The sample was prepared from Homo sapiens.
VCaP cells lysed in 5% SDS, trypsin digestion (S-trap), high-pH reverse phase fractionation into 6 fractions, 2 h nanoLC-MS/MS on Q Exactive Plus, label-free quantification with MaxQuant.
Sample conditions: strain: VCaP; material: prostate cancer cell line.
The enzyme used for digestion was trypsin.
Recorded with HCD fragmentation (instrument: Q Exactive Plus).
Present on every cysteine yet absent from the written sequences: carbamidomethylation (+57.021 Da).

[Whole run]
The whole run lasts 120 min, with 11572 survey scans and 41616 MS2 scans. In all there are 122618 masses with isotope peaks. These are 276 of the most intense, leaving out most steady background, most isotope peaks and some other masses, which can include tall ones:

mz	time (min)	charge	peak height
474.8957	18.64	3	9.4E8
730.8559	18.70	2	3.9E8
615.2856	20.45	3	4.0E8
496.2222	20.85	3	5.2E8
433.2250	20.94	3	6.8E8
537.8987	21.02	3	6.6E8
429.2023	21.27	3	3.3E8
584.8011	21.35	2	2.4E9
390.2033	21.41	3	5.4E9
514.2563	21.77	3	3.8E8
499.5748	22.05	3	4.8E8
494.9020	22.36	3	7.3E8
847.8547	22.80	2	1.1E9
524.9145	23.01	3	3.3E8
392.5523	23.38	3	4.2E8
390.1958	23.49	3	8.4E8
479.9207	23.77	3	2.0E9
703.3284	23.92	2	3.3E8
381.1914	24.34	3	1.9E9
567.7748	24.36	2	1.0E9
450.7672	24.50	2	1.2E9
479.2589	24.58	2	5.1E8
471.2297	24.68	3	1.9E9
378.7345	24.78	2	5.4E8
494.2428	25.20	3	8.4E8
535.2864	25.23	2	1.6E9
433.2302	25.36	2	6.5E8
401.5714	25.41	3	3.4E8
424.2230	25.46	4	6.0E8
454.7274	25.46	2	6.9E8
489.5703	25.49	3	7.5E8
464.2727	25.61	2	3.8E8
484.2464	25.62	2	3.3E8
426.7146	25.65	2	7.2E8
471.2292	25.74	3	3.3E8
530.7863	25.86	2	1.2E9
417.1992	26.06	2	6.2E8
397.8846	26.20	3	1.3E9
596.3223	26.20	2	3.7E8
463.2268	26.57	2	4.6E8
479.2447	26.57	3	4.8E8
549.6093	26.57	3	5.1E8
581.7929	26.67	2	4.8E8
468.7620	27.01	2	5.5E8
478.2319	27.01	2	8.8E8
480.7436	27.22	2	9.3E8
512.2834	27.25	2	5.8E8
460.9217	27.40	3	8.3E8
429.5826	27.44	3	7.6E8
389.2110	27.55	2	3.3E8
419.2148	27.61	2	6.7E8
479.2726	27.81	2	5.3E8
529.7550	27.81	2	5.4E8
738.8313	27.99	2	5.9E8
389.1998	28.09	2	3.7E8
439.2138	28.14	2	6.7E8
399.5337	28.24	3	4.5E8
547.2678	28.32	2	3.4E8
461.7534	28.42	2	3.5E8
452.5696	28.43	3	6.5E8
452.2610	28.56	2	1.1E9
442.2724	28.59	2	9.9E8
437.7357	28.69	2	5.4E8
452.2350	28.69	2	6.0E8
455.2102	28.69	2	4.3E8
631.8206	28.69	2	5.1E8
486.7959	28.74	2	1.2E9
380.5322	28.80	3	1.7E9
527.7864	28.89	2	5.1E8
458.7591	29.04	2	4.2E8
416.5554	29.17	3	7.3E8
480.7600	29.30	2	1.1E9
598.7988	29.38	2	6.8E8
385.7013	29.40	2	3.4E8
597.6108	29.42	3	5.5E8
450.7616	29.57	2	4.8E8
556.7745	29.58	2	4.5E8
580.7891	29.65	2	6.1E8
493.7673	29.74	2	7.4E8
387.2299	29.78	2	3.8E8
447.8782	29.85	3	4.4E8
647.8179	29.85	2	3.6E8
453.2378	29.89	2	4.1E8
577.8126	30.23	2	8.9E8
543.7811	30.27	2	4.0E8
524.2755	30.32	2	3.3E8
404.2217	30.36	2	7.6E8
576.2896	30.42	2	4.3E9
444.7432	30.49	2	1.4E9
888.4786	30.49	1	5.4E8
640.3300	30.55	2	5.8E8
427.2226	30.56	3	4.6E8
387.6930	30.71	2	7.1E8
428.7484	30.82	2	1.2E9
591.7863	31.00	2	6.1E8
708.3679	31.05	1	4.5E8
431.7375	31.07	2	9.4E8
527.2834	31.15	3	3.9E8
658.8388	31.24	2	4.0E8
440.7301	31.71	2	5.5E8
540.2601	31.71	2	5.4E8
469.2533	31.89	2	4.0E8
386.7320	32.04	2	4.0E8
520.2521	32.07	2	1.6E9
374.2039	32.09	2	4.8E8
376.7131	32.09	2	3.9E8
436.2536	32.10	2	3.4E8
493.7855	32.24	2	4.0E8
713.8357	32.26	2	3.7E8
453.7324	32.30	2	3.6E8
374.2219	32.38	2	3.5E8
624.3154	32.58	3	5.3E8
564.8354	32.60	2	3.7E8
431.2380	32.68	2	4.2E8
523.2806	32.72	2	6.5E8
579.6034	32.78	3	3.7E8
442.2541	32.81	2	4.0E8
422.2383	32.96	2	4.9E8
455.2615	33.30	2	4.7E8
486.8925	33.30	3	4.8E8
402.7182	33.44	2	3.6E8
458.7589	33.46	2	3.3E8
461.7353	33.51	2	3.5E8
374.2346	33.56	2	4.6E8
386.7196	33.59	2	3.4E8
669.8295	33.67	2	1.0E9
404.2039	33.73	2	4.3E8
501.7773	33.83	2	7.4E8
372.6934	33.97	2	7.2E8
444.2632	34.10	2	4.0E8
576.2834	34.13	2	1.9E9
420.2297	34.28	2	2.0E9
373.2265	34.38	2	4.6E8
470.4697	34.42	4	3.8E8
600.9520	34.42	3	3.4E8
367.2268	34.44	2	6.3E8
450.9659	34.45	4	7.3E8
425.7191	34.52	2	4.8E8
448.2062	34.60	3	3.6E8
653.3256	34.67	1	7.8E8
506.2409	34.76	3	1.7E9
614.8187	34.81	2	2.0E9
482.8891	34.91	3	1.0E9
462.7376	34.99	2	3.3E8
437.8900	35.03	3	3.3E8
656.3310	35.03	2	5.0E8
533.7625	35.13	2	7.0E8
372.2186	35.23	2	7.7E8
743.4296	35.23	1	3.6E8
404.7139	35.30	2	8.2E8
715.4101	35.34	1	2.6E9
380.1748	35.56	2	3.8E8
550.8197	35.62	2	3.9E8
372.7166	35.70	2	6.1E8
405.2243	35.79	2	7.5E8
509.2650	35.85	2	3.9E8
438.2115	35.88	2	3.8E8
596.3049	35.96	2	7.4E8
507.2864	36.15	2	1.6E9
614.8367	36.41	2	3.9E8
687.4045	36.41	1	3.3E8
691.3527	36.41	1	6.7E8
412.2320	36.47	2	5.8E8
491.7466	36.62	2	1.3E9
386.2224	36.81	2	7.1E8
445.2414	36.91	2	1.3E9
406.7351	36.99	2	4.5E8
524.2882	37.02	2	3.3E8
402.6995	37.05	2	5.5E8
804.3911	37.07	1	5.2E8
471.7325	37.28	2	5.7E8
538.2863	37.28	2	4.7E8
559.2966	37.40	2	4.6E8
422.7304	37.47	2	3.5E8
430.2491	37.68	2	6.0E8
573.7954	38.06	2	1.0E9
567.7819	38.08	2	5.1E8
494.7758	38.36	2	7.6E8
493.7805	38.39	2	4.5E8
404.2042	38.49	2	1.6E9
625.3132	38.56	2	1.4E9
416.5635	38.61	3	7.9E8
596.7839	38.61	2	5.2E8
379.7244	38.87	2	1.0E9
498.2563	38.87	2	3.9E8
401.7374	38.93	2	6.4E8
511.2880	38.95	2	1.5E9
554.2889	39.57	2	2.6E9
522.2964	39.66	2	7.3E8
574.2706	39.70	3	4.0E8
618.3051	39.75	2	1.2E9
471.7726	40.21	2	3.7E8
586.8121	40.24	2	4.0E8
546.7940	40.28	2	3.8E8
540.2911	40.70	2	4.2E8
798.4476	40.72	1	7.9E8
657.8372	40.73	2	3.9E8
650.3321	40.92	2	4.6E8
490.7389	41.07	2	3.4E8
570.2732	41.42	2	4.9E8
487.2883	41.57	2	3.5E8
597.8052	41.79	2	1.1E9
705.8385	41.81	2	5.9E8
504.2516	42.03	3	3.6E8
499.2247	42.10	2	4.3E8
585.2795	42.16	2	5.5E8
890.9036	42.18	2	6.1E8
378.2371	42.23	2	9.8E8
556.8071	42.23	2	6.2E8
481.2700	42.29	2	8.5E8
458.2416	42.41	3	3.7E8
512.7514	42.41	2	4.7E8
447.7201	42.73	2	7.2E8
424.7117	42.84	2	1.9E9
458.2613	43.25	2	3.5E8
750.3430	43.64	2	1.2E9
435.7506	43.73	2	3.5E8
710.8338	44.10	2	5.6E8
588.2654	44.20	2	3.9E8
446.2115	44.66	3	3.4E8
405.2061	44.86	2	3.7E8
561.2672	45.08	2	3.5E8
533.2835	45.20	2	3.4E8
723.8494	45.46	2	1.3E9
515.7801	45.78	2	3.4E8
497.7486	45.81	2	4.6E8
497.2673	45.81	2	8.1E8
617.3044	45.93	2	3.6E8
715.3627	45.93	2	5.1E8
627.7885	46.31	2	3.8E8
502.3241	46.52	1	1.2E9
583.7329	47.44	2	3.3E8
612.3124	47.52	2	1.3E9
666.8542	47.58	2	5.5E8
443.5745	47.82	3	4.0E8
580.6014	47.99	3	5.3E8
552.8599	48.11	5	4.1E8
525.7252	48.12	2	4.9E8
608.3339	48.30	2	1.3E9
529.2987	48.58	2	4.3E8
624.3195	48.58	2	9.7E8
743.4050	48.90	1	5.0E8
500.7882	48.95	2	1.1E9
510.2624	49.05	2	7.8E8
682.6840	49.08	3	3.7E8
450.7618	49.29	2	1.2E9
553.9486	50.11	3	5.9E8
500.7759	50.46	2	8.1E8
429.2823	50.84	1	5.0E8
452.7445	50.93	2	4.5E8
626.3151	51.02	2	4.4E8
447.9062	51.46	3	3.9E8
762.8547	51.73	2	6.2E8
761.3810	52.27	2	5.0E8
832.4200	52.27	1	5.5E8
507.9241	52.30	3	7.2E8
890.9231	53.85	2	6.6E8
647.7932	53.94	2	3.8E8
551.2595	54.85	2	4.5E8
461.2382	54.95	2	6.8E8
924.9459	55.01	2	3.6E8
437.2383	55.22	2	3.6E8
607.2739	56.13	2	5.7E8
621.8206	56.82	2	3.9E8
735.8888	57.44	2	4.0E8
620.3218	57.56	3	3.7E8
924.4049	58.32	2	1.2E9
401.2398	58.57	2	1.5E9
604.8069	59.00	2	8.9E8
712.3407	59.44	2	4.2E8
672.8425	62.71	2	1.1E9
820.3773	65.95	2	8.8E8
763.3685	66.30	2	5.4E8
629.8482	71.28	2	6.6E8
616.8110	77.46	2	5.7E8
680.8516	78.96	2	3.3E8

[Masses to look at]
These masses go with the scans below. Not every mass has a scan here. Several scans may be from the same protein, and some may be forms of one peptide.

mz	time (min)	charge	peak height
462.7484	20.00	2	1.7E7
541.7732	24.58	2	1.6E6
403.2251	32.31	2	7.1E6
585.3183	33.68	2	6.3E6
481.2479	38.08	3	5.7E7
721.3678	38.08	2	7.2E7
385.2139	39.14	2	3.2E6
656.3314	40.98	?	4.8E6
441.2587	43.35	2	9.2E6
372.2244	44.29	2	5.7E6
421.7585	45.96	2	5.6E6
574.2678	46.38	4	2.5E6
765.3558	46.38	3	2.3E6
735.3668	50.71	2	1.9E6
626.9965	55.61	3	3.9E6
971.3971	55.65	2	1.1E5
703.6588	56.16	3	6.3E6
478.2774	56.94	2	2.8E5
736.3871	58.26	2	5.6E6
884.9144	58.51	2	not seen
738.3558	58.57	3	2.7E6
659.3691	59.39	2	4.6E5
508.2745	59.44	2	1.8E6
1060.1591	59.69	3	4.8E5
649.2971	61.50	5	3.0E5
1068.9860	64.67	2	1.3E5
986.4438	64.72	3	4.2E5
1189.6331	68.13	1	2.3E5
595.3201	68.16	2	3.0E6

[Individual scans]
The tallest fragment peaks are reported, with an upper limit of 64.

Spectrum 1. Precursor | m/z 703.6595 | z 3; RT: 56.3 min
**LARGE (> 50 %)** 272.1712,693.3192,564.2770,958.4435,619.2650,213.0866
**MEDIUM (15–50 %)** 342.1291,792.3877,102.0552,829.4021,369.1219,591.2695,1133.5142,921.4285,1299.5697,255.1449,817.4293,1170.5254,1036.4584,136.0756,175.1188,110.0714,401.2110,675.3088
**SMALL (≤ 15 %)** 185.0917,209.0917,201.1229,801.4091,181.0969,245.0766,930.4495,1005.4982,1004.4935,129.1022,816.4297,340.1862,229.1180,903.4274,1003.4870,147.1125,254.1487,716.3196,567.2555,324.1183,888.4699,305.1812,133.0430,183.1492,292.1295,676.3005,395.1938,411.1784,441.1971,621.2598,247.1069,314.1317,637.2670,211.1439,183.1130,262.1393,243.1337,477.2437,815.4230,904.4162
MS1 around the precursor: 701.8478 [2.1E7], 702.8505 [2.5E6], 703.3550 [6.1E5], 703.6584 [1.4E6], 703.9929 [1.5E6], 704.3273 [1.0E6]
Peptide call: EPCLHPLEPDEVEYEPR, 99%
Protein: Leucyl-cystinyl aminopeptidase (LNPEP, Q9UIQ6)
Fragment matches:
175.1188  y1
272.1712  y2
401.2110  y3
564.2770  y4
693.3192  y5
792.3877  y6
921.4285  y7
1036.4584  y8
1133.5142  y9
567.2555  y9^2
255.1449  y2-NH3
675.3088  y5-H2O
903.4274  y7-H2O
209.0917  b2-H2O
369.1219  b3-H2O
619.2650  b5-H2O
716.3196  b6-H2O
829.4021  b7-H2O
958.4435  b8-H2O
1170.5254  b10-H2O
1299.5697  b11-H2O
102.0552  a1
183.1492  internal-PL-CO
185.0917  internal-PD-CO
201.1229  internal-EV-CO
211.1439  internal-PL
213.0866  internal-PD
229.1180  internal-EV
243.1337  internal-LE
245.0766  internal-DE
324.1183  internal-EPD-H2O
340.1862  internal-PLE
342.1291  internal-EPD
411.1784  internal-CLH
441.1971  internal-PDEV
477.2437  internal-HPLE
110.0714  imm. H
133.0430  imm. C(cam)
136.0756  imm. Y

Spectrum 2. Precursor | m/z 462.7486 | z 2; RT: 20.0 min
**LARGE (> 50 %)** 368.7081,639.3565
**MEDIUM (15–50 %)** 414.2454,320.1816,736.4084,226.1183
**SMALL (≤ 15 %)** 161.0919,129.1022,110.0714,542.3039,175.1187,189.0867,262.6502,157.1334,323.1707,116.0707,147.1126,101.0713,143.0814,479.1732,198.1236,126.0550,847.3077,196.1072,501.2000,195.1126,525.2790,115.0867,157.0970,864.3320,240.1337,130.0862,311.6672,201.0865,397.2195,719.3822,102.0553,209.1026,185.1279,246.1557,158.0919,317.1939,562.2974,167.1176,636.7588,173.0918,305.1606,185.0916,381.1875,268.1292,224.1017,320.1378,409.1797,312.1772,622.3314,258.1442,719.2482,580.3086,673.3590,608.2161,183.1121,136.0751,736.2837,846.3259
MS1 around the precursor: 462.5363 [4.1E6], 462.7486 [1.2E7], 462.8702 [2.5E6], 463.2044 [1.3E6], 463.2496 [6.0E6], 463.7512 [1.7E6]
Peptide call: GAPTPSPAAR, 60%; alternatively something else, 40%
Protein: Microtubule cross-linking factor 1 (MTCL1, Q9Y4B5), if the peptide is right
Fragment matches:
175.1187  y1
246.1557  y2
317.1939  y3
414.2454  y4
226.1183  b3
158.0919  y1-NH3
397.2195  y4-NH3
101.0713  a2
198.1236  a3

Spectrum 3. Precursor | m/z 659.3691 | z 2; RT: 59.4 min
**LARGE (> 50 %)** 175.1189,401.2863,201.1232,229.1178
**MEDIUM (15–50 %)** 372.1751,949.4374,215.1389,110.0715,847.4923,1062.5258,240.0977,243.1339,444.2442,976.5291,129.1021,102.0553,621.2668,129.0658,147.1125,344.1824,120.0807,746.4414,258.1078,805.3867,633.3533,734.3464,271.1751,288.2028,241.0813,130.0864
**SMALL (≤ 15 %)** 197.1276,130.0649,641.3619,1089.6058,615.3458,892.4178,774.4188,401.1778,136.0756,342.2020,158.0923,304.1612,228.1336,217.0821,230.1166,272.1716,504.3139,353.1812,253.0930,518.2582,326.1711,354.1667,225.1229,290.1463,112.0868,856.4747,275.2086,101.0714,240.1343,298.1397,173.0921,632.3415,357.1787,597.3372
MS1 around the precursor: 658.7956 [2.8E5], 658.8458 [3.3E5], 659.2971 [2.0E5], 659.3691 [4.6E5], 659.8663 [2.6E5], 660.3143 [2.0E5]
Peptide call: DLLETIETQKK, 99%
Protein: GRIP and coiled-coil domain-containing protein 1 (GCC1, Q96CN9)
Fragment matches:
147.1125  y1
275.2086  y2
504.3139  y4
633.3533  y5
746.4414  y6
847.4923  y7
976.5291  y8
1089.6058  y9
229.1178  b2
342.2020  b3
129.1021  y1-H2O
130.0864  y1-NH3
615.3458  y5-H2O
201.1232  a2
326.1711  internal-LET-H2O
344.1824  internal-LET
101.0714  imm. Q
102.0553  imm. E
Likely also present: EQLGSALAEMDR (2+, m/z 660.32): y1 175.1189, b2 258.1078, y2 290.1463, y5 621.2668, y6 734.3464, y7 805.3867, y8 892.4178, y9 949.4374, y10 1062.5258

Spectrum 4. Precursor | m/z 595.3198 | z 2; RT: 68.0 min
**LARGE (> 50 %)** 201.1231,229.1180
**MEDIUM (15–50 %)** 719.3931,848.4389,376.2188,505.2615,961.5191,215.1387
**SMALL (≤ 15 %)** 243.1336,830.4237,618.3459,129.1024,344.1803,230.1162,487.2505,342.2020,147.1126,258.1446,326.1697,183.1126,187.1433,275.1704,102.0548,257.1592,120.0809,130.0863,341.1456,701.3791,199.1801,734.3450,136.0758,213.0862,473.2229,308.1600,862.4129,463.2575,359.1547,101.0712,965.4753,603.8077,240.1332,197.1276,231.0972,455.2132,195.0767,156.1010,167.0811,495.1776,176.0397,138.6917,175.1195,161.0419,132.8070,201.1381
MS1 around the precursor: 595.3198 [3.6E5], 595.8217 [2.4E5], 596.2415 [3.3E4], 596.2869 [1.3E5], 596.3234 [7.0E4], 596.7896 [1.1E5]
Relative to scan 3, this peptide measures about 128.10 Da lighter. Recurring here: scan 3's b2, b3 and y1. Shifted by that mass: that scan's y4 to 376.2188 (y3 here), y5 to 505.2615 (y4 here), y6 to 618.3459 (y5 here), y7 to 719.3931 (y6 here), y8 to 848.4389 (y7 here).
Peptide call: DLLETIETQK, 99%
Protein: GRIP and coiled-coil domain-containing protein 1 (GCC1, Q96CN9)
Fragment matches:
147.1126  y1
275.1704  y2
376.2188  y3
505.2615  y4
618.3459  y5
719.3931  y6
848.4389  y7
961.5191  y8
229.1180  b2
342.2020  b3
129.1024  y1-H2O
130.0863  y1-NH3
257.1592  y2-H2O
258.1446  y2-NH3
487.2505  y4-H2O
701.3791  y6-H2O
830.4237  y7-H2O
201.1231  a2
187.1433  internal-TI-CO
197.1276  internal-TI-H2O
213.0862  internal-ET-H2O
215.1387  internal-TI
231.0972  internal-ET
243.1336  internal-LE
326.1697  internal-LET-H2O
341.1456  internal-ETQ-H2O
344.1803  internal-LET
359.1547  internal-ETQ
473.2229  internal-ETIE
101.0712  imm. Q
102.0548  imm. E

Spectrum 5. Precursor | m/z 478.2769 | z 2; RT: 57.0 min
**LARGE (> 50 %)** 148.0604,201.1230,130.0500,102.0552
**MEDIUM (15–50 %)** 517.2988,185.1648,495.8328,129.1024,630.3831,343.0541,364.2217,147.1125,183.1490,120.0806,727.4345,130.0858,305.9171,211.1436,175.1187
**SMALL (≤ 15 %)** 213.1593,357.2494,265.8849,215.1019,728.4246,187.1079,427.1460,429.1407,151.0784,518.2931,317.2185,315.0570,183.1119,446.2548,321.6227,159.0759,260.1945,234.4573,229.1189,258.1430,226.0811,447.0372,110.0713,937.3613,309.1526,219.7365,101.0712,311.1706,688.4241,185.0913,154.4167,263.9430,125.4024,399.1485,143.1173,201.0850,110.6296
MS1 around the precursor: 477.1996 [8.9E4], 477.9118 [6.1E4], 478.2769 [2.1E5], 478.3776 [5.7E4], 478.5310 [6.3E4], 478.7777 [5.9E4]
Peptide call: DLPLAQ(+0.98)GIK, 99%
Protein: Alpha-aminoadipic semialdehyde dehydrogenase (ALDH7A1, P49419)
Fragment matches:
147.1125  y1
260.1945  y2
317.2185  y3
517.2988  y5
630.3831  y6
727.4345  y7
364.2217  y7^2
229.1189  b2
129.1024  y1-H2O
130.0858  y1-NH3
201.1230  a2

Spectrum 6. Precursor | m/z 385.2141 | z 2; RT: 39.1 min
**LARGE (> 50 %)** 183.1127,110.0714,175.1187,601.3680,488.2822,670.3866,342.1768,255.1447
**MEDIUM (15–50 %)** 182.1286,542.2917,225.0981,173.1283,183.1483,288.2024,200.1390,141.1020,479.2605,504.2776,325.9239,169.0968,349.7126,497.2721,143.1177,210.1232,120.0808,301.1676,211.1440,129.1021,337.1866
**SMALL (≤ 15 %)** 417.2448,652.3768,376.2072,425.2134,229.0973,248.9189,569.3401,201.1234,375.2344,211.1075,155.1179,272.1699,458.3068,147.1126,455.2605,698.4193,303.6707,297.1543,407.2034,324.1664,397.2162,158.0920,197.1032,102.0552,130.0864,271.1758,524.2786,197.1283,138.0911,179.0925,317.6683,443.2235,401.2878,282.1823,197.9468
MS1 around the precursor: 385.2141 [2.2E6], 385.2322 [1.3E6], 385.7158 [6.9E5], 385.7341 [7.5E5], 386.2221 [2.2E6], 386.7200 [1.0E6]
Peptide call: QVSLSHV, 98%
Protein: Frizzled-5 (FZD5, Q13467)
Fragment matches:
255.1447  y2
342.1768  y3
455.2605  y4
542.2917  y5
324.1664  y3-H2O
524.2786  y5-H2O
210.1232  b2-H2O
211.1075  b2-NH3
297.1543  b3-H2O
497.2721  b5-H2O
317.6683  b6-H2O^2
200.1390  a2
376.2072  precursor-H2O^2
425.2134  internal-SLSH
110.0714  imm. H
Likely also present: APLALER (2+, m/z 385.23): b2 169.0968, y1 175.1187, b3 282.1823, y3 417.2448, y4 488.2822, y5 601.3680, y6 698.4193

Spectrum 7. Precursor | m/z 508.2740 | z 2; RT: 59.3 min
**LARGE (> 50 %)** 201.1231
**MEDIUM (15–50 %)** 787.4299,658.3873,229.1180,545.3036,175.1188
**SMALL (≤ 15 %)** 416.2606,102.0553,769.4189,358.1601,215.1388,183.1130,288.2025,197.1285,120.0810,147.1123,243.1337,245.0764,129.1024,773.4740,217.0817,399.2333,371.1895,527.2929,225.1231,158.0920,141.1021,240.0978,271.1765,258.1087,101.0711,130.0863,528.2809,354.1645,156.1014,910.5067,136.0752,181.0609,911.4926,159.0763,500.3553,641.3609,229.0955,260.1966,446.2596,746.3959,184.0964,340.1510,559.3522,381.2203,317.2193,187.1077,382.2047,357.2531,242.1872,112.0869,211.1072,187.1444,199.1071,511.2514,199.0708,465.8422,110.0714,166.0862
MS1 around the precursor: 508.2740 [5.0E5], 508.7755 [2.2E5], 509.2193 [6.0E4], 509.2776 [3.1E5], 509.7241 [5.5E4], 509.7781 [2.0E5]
Peptide call: DLELEQLR, 99%
Protein: GRIP and coiled-coil domain-containing protein 1 (GCC1, Q96CN9)
Fragment matches:
175.1188  y1
288.2025  y2
416.2606  y3
545.3036  y4
658.3873  y5
787.4299  y6
229.1180  b2
358.1601  b3
158.0920  y1-NH3
271.1765  y2-NH3
399.2333  y3-NH3
527.2929  y4-H2O
528.2809  y4-NH3
641.3609  y5-NH3
769.4189  y6-H2O
211.1072  b2-H2O
340.1510  b3-H2O
201.1231  a2
215.1388  internal-LE-CO
225.1231  internal-LE-H2O
240.0978  internal-EQ-H2O
243.1337  internal-LE
258.1087  internal-EQ
371.1895  internal-LEQ
101.0711  imm. Q
102.0553  imm. E
112.0869  imm. R-NH3

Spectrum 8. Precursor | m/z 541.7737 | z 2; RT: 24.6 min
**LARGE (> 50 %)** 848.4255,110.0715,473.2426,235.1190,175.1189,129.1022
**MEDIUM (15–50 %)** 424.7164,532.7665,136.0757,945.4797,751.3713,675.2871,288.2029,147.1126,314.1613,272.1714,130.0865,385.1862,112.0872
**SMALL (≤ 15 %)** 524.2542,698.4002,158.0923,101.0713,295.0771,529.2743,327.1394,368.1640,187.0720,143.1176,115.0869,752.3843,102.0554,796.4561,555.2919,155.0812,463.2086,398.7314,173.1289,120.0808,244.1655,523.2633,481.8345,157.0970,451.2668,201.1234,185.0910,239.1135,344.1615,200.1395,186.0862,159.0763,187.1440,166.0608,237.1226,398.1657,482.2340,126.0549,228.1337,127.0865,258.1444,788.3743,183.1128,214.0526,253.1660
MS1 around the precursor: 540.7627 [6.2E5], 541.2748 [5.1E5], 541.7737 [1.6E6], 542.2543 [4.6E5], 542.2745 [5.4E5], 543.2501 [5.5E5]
Peptide call: HPPGNEIYR, 99%
Protein: Histone acetyltransferase KAT5 (KAT5, Q92993)
Fragment matches:
175.1189  y1
451.2668  y3
751.3713  y6
848.4255  y7
424.7164  y7^2
945.4797  y8
473.2426  y8^2
235.1190  b2
158.0923  y1-NH3
314.1613  b3-H2O
532.7665  precursor-H2O^2
127.0865  internal-PG-CO
155.0812  internal-PG
398.1657  internal-PGNE
102.0554  imm. E
110.0715  imm. H
112.0872  imm. R-NH3
136.0757  imm. Y

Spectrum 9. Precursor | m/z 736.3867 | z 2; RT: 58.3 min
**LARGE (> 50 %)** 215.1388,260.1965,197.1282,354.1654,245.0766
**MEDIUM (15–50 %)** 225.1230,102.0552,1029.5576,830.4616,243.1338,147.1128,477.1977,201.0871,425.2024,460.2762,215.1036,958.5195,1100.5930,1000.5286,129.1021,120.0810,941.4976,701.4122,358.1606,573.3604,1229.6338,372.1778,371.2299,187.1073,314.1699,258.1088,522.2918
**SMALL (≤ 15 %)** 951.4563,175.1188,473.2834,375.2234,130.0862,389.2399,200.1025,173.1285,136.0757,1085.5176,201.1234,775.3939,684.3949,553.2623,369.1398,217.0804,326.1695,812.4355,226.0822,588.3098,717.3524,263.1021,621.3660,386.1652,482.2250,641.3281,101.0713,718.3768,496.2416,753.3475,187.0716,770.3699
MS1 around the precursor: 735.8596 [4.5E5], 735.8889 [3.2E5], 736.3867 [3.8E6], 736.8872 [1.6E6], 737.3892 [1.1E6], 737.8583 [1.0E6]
Peptide call: ELEAAQEQLAELK, 99%
Protein: GRIP and coiled-coil domain-containing protein 1 (GCC1, Q96CN9)
Fragment matches:
147.1128  y1
260.1965  y2
389.2399  y3
460.2762  y4
573.3604  y5
701.4122  y6
830.4616  y7
958.5195  y8
1029.5576  y9
1100.5930  y10
1229.6338  y11
243.1338  b2
372.1778  b3
129.1021  y1-H2O
130.0862  y1-NH3
371.2299  y3-H2O
684.3949  y6-NH3
941.4976  y8-NH3
225.1230  b2-H2O
354.1654  b3-H2O
425.2024  b4-H2O
496.2416  b5-H2O
753.3475  b7-H2O
102.0552  a1
215.1388  a2
200.1025  internal-AQ
201.0871  internal-EA
258.1088  internal-QE
314.1699  internal-LEA
386.1652  internal-QEQ
101.0713  imm. Q

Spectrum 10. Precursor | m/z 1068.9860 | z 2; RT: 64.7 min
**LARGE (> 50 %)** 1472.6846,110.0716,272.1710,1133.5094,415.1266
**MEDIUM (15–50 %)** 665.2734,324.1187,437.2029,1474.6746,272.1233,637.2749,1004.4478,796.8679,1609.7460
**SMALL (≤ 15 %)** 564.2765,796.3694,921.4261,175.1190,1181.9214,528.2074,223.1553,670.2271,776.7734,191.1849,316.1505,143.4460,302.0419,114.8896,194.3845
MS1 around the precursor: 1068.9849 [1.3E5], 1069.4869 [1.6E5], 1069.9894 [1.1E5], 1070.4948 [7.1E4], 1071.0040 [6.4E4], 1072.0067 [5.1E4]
Compared with scan 1, the neutral mass is about 28.00 Da heavier. Recurring here: that scan's y1, y2, y4, y7 and y9.
Peptide call: (+27.99)-EPCLHPLEPDEVEYEPR, 90%
Protein: Leucyl-cystinyl aminopeptidase (LNPEP, Q9UIQ6)
Fragment matches:
175.1190  y1
272.1710  y2
564.2765  y4
921.4261  y7
1133.5094  y9
1472.6846  y12
1609.7460  y13
415.1266  b3
528.2074  b4
665.2734  b5
1004.4478  b8
796.3694  y13-H2O^2
796.8679  y13-NH3^2
637.2749  a5
110.0716  imm. H

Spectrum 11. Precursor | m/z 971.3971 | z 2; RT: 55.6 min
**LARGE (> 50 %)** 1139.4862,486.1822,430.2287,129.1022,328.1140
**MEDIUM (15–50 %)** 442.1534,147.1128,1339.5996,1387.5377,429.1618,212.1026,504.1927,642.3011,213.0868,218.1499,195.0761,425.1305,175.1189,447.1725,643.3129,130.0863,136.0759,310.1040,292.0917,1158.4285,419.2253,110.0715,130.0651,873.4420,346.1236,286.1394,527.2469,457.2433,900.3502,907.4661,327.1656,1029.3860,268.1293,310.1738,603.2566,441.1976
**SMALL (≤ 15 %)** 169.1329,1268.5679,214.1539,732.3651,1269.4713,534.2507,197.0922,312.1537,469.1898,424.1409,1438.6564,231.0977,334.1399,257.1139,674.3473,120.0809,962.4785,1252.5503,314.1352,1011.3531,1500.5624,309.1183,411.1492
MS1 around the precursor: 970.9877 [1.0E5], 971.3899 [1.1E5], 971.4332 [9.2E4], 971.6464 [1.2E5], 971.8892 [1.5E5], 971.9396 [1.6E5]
Peptide call: not identified

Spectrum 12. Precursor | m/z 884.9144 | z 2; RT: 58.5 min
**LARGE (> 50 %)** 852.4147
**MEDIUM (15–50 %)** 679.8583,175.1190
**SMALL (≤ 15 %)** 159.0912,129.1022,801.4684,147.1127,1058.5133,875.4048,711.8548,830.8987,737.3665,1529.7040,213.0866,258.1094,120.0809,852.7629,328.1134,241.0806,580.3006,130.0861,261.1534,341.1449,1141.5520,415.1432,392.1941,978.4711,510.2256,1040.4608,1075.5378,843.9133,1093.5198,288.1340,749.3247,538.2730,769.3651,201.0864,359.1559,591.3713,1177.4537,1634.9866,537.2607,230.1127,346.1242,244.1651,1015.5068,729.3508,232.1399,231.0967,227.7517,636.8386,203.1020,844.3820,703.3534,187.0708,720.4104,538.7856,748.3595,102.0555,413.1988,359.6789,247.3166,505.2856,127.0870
Peptide call: none found

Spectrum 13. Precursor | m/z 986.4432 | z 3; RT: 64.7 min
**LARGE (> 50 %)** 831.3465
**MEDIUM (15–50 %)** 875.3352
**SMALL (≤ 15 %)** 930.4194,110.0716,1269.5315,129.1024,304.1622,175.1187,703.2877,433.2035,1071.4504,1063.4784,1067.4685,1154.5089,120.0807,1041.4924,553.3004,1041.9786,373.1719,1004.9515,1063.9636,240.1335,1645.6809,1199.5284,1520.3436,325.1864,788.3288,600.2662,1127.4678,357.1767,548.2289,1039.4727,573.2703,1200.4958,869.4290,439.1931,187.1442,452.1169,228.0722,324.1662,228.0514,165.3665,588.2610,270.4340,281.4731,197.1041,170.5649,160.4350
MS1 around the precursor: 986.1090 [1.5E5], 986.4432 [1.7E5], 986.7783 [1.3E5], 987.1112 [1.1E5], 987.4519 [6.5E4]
Peptide call: KEDGSADGDPVQIDFIDSHVPGEDEER isolated at M+1, 99%
Protein: Leucine-rich repeat and calponin homology domain-containing protein 4 (LRCH4, O75427)
Fragment matches:
175.1187  y1
304.1622  y2
433.2035  y3
548.2289  y4
831.3465  y7
930.4194  y8
1067.4685  y9
1154.5089  y10
1269.5315  y11
1041.4924  y18^2
373.1719  b3
588.2610  b6
703.2877  b7
875.3352  b9
1071.4504  b11
1199.5284  b12
600.2662  b12^2
1063.4784  b20^2
240.1335  b2-H2O
1004.9515  b19-H2O^2
324.1662  internal-SHV
325.1864  internal-PVQ
357.1767  internal-QID
439.1931  internal-DSHV
553.3004  internal-PVQID
110.0716  imm. H
120.0807  imm. F

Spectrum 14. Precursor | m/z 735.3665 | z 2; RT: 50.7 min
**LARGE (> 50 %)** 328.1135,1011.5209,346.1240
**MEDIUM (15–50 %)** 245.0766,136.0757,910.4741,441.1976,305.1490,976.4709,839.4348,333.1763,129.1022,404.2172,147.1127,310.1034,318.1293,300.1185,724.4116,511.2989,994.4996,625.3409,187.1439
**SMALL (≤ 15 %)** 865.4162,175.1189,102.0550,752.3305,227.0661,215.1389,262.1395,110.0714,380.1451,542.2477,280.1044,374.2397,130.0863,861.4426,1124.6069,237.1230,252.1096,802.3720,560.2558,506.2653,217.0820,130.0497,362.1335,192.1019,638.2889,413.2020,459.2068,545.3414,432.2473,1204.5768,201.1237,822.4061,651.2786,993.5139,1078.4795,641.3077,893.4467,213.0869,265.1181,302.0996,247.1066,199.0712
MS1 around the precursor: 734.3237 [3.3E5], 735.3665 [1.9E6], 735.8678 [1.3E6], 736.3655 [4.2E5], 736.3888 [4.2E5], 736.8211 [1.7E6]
Peptide call: (+27.99)-SETITADVNHNLK, 90%
Protein: UDP-N-acetylhexosamine pyrophosphorylase (UAP1, Q16222)
Fragment matches:
147.1127  y1
374.2397  y3
511.2989  y4
625.3409  y5
724.4116  y6
839.4348  y7
910.4741  y8
1011.5209  y9
506.2653  y9^2
1124.6069  y10
245.0766  b2
346.1240  b3
459.2068  b4
560.2558  b5
129.1022  y1-H2O
130.0863  y1-NH3
822.4061  y7-NH3
893.4467  y8-NH3
993.5139  y9-H2O
994.4996  y9-NH3
227.0661  b2-H2O
328.1135  b3-H2O
441.1976  b4-H2O
542.2477  b5-H2O
1078.4795  b10-H2O
217.0820  a2
318.1293  a3
187.1439  internal-TI-CO
215.1389  internal-TI
252.1096  internal-NH
102.0550  imm. E
110.0714  imm. H

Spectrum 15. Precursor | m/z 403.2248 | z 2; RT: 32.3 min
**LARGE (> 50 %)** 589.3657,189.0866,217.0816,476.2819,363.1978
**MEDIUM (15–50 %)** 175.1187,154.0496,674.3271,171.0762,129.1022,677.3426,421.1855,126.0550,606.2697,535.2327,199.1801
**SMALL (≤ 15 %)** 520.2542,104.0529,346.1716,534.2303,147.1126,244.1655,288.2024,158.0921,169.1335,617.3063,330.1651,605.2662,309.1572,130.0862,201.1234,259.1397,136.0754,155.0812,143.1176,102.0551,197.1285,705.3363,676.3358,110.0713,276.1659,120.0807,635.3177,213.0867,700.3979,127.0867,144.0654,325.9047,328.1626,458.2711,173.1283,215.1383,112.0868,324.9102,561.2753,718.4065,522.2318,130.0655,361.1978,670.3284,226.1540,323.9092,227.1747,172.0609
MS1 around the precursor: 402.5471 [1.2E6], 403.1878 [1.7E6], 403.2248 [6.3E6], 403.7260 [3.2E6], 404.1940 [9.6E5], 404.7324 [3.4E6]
Peptide call: SELISTR, 99%
Protein: Protein yippee-like 5 (YPEL5, P62699)
Fragment matches:
175.1187  y1
276.1659  y2
363.1978  y3
476.2819  y4
589.3657  y5
718.4065  y6
217.0816  b2
330.1651  b3
158.0921  y1-NH3
259.1397  y2-NH3
346.1716  y3-NH3
458.2711  y4-H2O
700.3979  y6-H2O
189.0866  a2
173.1283  internal-IS-CO
199.1801  internal-LI-CO
201.1234  internal-IS
227.1747  internal-LI
102.0551  imm. E
112.0868  imm. R-NH3
Likely also present: MGPVMDR (2+, m/z 403.19): y3 421.1855, y4 520.2542, y5 617.3063, y6 674.3271

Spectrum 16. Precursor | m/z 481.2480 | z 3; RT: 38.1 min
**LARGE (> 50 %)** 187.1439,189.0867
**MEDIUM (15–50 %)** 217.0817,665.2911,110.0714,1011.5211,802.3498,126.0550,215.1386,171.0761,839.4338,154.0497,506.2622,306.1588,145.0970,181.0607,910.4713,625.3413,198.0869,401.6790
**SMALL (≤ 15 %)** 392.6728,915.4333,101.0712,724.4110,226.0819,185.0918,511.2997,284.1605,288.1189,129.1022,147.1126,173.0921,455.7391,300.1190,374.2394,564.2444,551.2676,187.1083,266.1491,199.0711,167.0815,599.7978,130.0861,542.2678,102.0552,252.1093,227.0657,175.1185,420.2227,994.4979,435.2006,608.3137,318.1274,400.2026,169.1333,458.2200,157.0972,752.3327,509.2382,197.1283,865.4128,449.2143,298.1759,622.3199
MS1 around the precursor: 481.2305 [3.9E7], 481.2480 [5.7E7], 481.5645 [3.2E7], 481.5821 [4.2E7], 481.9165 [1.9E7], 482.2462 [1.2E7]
Relative to scan 14, this peptide measures about 28.00 Da lighter. Shared peaks include that scan's y3, y4, y5, y6, y7, y8, y9 and y9^2. Shifted by that mass: that scan's b2 to 217.0817, b3 to 318.1274.
Peptide call: SETITADVNHNLK, 99%
Protein: UDP-N-acetylhexosamine pyrophosphorylase (UAP1, Q16222)
Fragment matches:
147.1126  y1
374.2394  y3
511.2997  y4
625.3413  y5
724.4110  y6
839.4338  y7
420.2227  y7^2
910.4713  y8
455.7391  y8^2
1011.5211  y9
506.2622  y9^2
217.0817  b2
318.1274  b3
129.1022  y1-H2O
130.0861  y1-NH3
608.3137  y5-NH3
994.4979  y9-NH3
199.0711  b2-H2O
300.1190  b3-H2O
189.0867  a2
288.1189  internal-TAD
102.0552  imm. E
110.0714  imm. H
Likely also present: QDPSVLHTEEMR (3+, m/z 481.23): y1 175.1185, y2 306.1588, y3 435.2006, y4 564.2444, y5 665.2911, y6 802.3498, y7 915.4333

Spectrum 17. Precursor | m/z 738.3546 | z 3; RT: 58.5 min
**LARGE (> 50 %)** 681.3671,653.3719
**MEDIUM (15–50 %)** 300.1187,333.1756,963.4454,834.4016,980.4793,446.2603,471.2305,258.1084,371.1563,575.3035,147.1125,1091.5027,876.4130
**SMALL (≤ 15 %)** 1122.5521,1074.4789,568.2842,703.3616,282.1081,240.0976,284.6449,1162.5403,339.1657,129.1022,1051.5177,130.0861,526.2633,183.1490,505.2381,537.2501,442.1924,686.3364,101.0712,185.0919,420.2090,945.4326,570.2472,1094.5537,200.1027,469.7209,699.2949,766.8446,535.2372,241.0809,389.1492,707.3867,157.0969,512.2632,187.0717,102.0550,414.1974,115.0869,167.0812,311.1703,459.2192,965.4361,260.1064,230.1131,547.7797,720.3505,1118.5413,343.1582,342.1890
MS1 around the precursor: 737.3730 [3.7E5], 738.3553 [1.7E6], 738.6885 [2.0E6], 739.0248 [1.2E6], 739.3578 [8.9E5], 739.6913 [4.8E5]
Peptide call: GRQEPIPSDAAQEMQELGEK, 99%
Protein: FYVE and coiled-coil domain-containing protein 1 (FYCO1, Q9BQS8)
Fragment matches:
147.1125  y1
333.1756  y3
446.2603  y4
575.3035  y5
703.3616  y6
834.4016  y7
963.4454  y8
1091.5027  y9
1162.5403  y10
766.8446  y14^2
342.1890  b3
471.2305  b4
568.2842  b5
284.6449  b5^2
681.3671  b6
980.4793  b9
1051.5177  b10
526.2633  b10^2
1122.5521  b11
129.1022  y1-H2O
130.0861  y1-NH3
686.3364  y6-NH3
945.4326  y8-H2O
1074.4789  y9-NH3
537.2501  y9-H2O^2
653.3719  a6
1094.5537  a11
157.0969  internal-PS-CO
167.0812  internal-PS-H2O
185.0919  internal-PS
187.0717  internal-DA
200.1027  internal-AQ
230.1131  internal-QE-CO
240.0976  internal-QE-H2O
258.1084  internal-QE
260.1064  internal-MQ
282.1081  internal-PSD-H2O
300.1187  internal-PSD
371.1563  internal-PSDA
389.1492  internal-QEM
442.1924  internal-PSDAA
570.2472  internal-PSDAAQ
101.0712  imm. Q
102.0550  imm. E

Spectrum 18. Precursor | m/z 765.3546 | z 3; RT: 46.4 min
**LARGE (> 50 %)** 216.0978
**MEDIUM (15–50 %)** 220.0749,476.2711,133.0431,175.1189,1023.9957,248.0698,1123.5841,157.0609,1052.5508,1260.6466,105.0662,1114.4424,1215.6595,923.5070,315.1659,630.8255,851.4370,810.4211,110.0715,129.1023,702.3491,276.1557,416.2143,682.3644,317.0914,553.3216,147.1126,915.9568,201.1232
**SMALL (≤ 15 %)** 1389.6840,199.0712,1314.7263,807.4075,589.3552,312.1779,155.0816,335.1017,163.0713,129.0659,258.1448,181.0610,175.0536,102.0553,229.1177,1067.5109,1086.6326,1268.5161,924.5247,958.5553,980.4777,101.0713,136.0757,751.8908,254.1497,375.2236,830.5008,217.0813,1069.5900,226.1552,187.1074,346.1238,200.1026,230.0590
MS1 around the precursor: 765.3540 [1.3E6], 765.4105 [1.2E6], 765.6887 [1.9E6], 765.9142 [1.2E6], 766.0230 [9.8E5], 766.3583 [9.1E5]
Peptide call: CSSEEAQLEHAELQEQLHR, 99%
Protein: FYVE and coiled-coil domain-containing protein 1 (FYCO1, Q9BQS8)
Fragment matches:
175.1189  y1
312.1779  y2
553.3216  y4
682.3644  y5
810.4211  y6
923.5070  y7
1052.5508  y8
1123.5841  y9
1260.6466  y10
630.8255  y10^2
1389.6840  y11
751.8908  y12^2
851.4370  y14^2
915.9568  y15^2
980.4777  y16^2
1023.9957  y17^2
1067.5109  y18^2
248.0698  b2
335.1017  b3
807.4075  y13-NH3^2
230.0590  b2-H2O
317.0914  b3-H2O
133.0431  a1
220.0749  a2
199.0712  internal-SE-H2O
200.1026  internal-AQ
217.0813  internal-SE
346.1238  internal-SEE
101.0713  imm. Q
102.0553  imm. E
110.0715  imm. H
Likely also present: SQVEQQQLITVEK (2+, m/z 765.41): y1 147.1126, b2 216.0978, y2 276.1557, b3 315.1659, y3 375.2236, y4 476.2711, y5 589.3552, y7 830.5008, y8 958.5553, y10 1215.6595, y11 1314.7263

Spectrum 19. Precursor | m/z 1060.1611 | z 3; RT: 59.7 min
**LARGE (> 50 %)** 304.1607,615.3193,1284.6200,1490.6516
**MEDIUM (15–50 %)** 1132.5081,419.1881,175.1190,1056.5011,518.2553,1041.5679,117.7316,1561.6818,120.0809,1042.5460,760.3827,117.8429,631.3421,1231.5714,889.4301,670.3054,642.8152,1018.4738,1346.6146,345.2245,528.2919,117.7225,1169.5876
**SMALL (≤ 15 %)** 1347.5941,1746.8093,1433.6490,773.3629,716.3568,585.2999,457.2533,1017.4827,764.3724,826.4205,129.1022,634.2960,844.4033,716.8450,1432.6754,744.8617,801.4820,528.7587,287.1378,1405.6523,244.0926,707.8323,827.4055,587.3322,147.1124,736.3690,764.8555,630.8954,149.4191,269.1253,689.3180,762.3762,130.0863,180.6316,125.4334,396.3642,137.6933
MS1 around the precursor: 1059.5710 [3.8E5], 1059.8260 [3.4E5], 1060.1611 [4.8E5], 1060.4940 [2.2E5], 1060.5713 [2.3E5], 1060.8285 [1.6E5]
Peptide call: RTAQASPNTELDFGGAAGSDVDQEEIVDER isolated at M+1, 99%
Protein: E3 ubiquitin-protein ligase RNF14 (RNF14, Q9UBS8)
Fragment matches:
175.1190  y1
304.1607  y2
419.1881  y3
518.2553  y4
631.3421  y5
760.3827  y6
889.4301  y7
1017.4827  y8
1132.5081  y9
1231.5714  y10
1346.6146  y11
1433.6490  y12
1490.6516  y13
1561.6818  y14
1746.8093  y17
457.2533  b4
528.2919  b5
615.3193  b6
826.4205  b8
1056.5011  b10
528.7587  b10^2
1169.5876  b11
585.2999  b11^2
1284.6200  b12
642.8152  b12^2
716.3568  b13^2
744.8617  b14^2
773.3629  b15^2
844.4033  b17^2
287.1378  y2-NH3
634.2960  b12-NH3^2
707.8323  b13-NH3^2
764.3724  b15-H2O^2
764.8555  b15-NH3^2
244.0926  internal-DQ
670.3054  internal-PNTELD
120.0809  imm. F

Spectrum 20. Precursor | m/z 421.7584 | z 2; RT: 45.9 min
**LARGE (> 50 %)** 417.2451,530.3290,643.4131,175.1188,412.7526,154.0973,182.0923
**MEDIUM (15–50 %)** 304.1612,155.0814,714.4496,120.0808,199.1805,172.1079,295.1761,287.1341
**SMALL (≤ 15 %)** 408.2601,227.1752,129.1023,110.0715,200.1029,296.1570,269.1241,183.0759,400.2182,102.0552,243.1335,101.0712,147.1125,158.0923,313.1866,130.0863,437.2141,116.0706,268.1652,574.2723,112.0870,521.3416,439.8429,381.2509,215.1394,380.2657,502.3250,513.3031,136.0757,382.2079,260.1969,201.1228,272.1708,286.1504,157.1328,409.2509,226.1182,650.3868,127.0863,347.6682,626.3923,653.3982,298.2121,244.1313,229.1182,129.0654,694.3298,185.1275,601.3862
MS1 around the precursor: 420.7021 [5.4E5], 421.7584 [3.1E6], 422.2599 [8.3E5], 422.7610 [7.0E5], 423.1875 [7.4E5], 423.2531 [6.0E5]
Peptide call: QALLIER, 99%
Protein: Acidic fibroblast growth factor intracellular-binding protein (FIBP, O43427)
Fragment matches:
175.1188  y1
304.1612  y2
417.2451  y3
530.3290  y4
643.4131  y5
714.4496  y6
200.1029  b2
313.1866  b3
158.0923  y1-NH3
286.1504  y2-H2O
287.1341  y2-NH3
400.2182  y3-NH3
513.3031  y4-NH3
626.3923  y5-NH3
182.0923  b2-H2O
183.0759  b2-NH3
295.1761  b3-H2O
296.1570  b3-NH3
408.2601  b4-H2O
521.3416  b5-H2O
650.3868  b6-H2O
101.0712  a1
172.1079  a2
412.7526  precursor-H2O^2
157.1328  internal-AL-CO
185.1275  internal-AL
199.1805  internal-LL-CO
215.1394  internal-IE-CO
227.1752  internal-LL
243.1335  internal-IE
298.2121  internal-ALL
102.0552  imm. E
112.0870  imm. R-NH3

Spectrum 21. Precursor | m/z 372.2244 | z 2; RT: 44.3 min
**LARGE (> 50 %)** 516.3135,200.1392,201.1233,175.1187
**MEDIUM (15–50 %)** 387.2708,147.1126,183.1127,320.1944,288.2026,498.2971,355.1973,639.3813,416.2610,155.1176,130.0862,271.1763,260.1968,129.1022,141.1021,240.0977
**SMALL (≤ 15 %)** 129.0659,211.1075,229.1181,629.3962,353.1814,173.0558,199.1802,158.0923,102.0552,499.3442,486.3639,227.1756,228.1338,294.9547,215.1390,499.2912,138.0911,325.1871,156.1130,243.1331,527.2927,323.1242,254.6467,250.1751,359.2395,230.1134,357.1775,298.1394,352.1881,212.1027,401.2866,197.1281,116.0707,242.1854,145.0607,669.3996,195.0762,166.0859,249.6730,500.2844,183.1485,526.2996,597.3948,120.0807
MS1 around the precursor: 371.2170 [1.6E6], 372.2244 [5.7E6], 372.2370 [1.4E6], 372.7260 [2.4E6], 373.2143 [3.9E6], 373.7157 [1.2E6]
Peptide call: NLPSGKK, 80%; alternatively something else, 20%
Protein: Extended synaptotagmin-2 (ESYT2, A0FGR8), if the peptide is right
Fragment matches:
147.1126  y1
516.3135  y5
629.3962  y6
228.1338  b2
325.1871  b3
129.1022  y1-H2O
130.0862  y1-NH3
499.2912  y5-NH3
211.1075  b2-NH3
200.1392  a2
355.1973  internal-LPSG

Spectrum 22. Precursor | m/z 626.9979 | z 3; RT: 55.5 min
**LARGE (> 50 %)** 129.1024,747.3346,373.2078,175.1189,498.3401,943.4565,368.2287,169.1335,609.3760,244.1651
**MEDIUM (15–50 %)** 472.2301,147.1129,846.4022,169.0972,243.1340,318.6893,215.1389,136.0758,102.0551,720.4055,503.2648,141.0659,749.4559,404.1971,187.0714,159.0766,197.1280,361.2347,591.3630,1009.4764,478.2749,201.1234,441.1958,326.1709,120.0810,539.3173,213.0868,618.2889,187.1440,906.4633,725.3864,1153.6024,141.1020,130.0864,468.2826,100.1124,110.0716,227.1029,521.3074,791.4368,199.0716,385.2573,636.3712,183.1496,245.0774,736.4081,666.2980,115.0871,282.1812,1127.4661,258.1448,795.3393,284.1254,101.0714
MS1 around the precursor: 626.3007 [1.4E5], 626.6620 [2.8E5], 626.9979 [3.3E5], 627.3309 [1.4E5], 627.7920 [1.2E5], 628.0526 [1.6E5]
Peptide call: no peptide assigned

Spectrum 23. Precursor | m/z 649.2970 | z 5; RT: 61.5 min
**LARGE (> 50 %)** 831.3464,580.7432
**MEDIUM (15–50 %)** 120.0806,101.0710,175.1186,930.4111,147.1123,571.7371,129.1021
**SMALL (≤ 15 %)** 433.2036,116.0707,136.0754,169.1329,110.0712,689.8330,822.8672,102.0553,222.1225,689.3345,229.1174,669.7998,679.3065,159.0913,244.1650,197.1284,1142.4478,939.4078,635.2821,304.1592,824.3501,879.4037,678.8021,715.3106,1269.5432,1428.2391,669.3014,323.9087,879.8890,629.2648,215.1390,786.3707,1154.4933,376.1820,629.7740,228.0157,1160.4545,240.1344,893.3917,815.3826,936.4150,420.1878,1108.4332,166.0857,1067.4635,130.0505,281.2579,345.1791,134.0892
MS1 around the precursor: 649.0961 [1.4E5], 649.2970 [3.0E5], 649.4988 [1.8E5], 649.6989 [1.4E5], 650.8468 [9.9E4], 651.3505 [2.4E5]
Peptide call: ERKEDGSADGDPVQIDFIDSHVPGEDEER isolated at M+1, 90%
Protein: Leucine-rich repeat and calponin homology domain-containing protein 4 (LRCH4, O75427)
Fragment matches:
175.1186  y1
304.1592  y2
433.2036  y3
831.3464  y7
930.4111  y8
1067.4635  y9
1154.4933  y10
1269.5432  y11
635.2821  y11^2
822.8672  y14^2
879.4037  y15^2
580.7432  b11^2
629.2648  b12^2
678.8021  b13^2
571.7371  b11-H2O^2
669.7998  b13-H2O^2
102.0553  a1
169.1329  internal-PV-CO
197.1284  internal-PV
229.1174  internal-ID
101.0710  imm. Q
110.0712  imm. H
120.0806  imm. F
679.3065  b13^2 iso1

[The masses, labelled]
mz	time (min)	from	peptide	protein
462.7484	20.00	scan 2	GAPTPSPAAR (uncertain)	MTCL1, if the peptide is right
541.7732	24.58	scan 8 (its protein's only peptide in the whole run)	HPPGNEIYR	KAT5 (rests on one peptide)
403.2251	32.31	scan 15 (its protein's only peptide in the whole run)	SELISTR	YPEL5 (rests on one peptide)
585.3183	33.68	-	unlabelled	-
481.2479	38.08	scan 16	SETITADVNHNLK	UAP1
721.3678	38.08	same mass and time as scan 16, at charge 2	SETITADVNHNLK	UAP1
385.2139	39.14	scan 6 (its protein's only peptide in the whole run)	QVSLSHV	FZD5 (rests on one peptide)
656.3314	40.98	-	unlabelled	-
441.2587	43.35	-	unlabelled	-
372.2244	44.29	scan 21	NLPSGKK (uncertain)	ESYT2, if the peptide is right
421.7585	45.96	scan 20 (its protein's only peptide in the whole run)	QALLIER	FIBP (rests on one peptide)
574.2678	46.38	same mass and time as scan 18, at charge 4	CSSEEAQLEHAELQEQLHR	FYCO1
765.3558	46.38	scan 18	CSSEEAQLEHAELQEQLHR	FYCO1
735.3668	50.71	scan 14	(+27.99)-SETITADVNHNLK	UAP1
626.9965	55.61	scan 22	unlabelled	-
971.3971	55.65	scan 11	unlabelled	-
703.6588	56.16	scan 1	EPCLHPLEPDEVEYEPR	LNPEP
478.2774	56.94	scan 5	DLPLAQ(+0.98)GIK	ALDH7A1
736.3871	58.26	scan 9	ELEAAQEQLAELK	GCC1
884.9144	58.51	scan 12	unlabelled	-
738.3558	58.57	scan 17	GRQEPIPSDAAQEMQELGEK	FYCO1
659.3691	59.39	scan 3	DLLETIETQKK	GCC1
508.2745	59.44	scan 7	DLELEQLR	GCC1
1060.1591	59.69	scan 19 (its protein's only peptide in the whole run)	RTAQASPNTELDFGGAAGSDVDQEEIVDER isolated at M+1	RNF14 (rests on one peptide)
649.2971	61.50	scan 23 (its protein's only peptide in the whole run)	ERKEDGSADGDPVQIDFIDSHVPGEDEER isolated at M+1	LRCH4 (rests on one peptide)
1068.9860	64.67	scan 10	(+27.99)-EPCLHPLEPDEVEYEPR	LNPEP
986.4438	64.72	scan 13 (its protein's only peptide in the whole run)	KEDGSADGDPVQIDFIDSHVPGEDEER isolated at M+1	LRCH4 (rests on one peptide)
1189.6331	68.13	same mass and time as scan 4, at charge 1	DLLETIETQK	GCC1
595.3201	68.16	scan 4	DLLETIETQK	GCC1

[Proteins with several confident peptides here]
- Scans 3, 4, 7 and 9: 4 peptides of GRIP and coiled-coil domain-containing protein 1 (GCC1, Q96CN9). These scans cover residues 16-26, 516-528 and 600-607 of its 775 residues.
- Scans 13 and 23: 2 peptides of Leucine-rich repeat and calponin homology domain-containing protein 4 (LRCH4, O75427). These scans cover residues 340-368 of its 683 residues.
- Scans 17 and 18: 2 peptides of FYVE and coiled-coil domain-containing protein 1 (FYCO1, Q9BQS8). These scans cover residues 387-406 and 882-900 of its 1478 residues.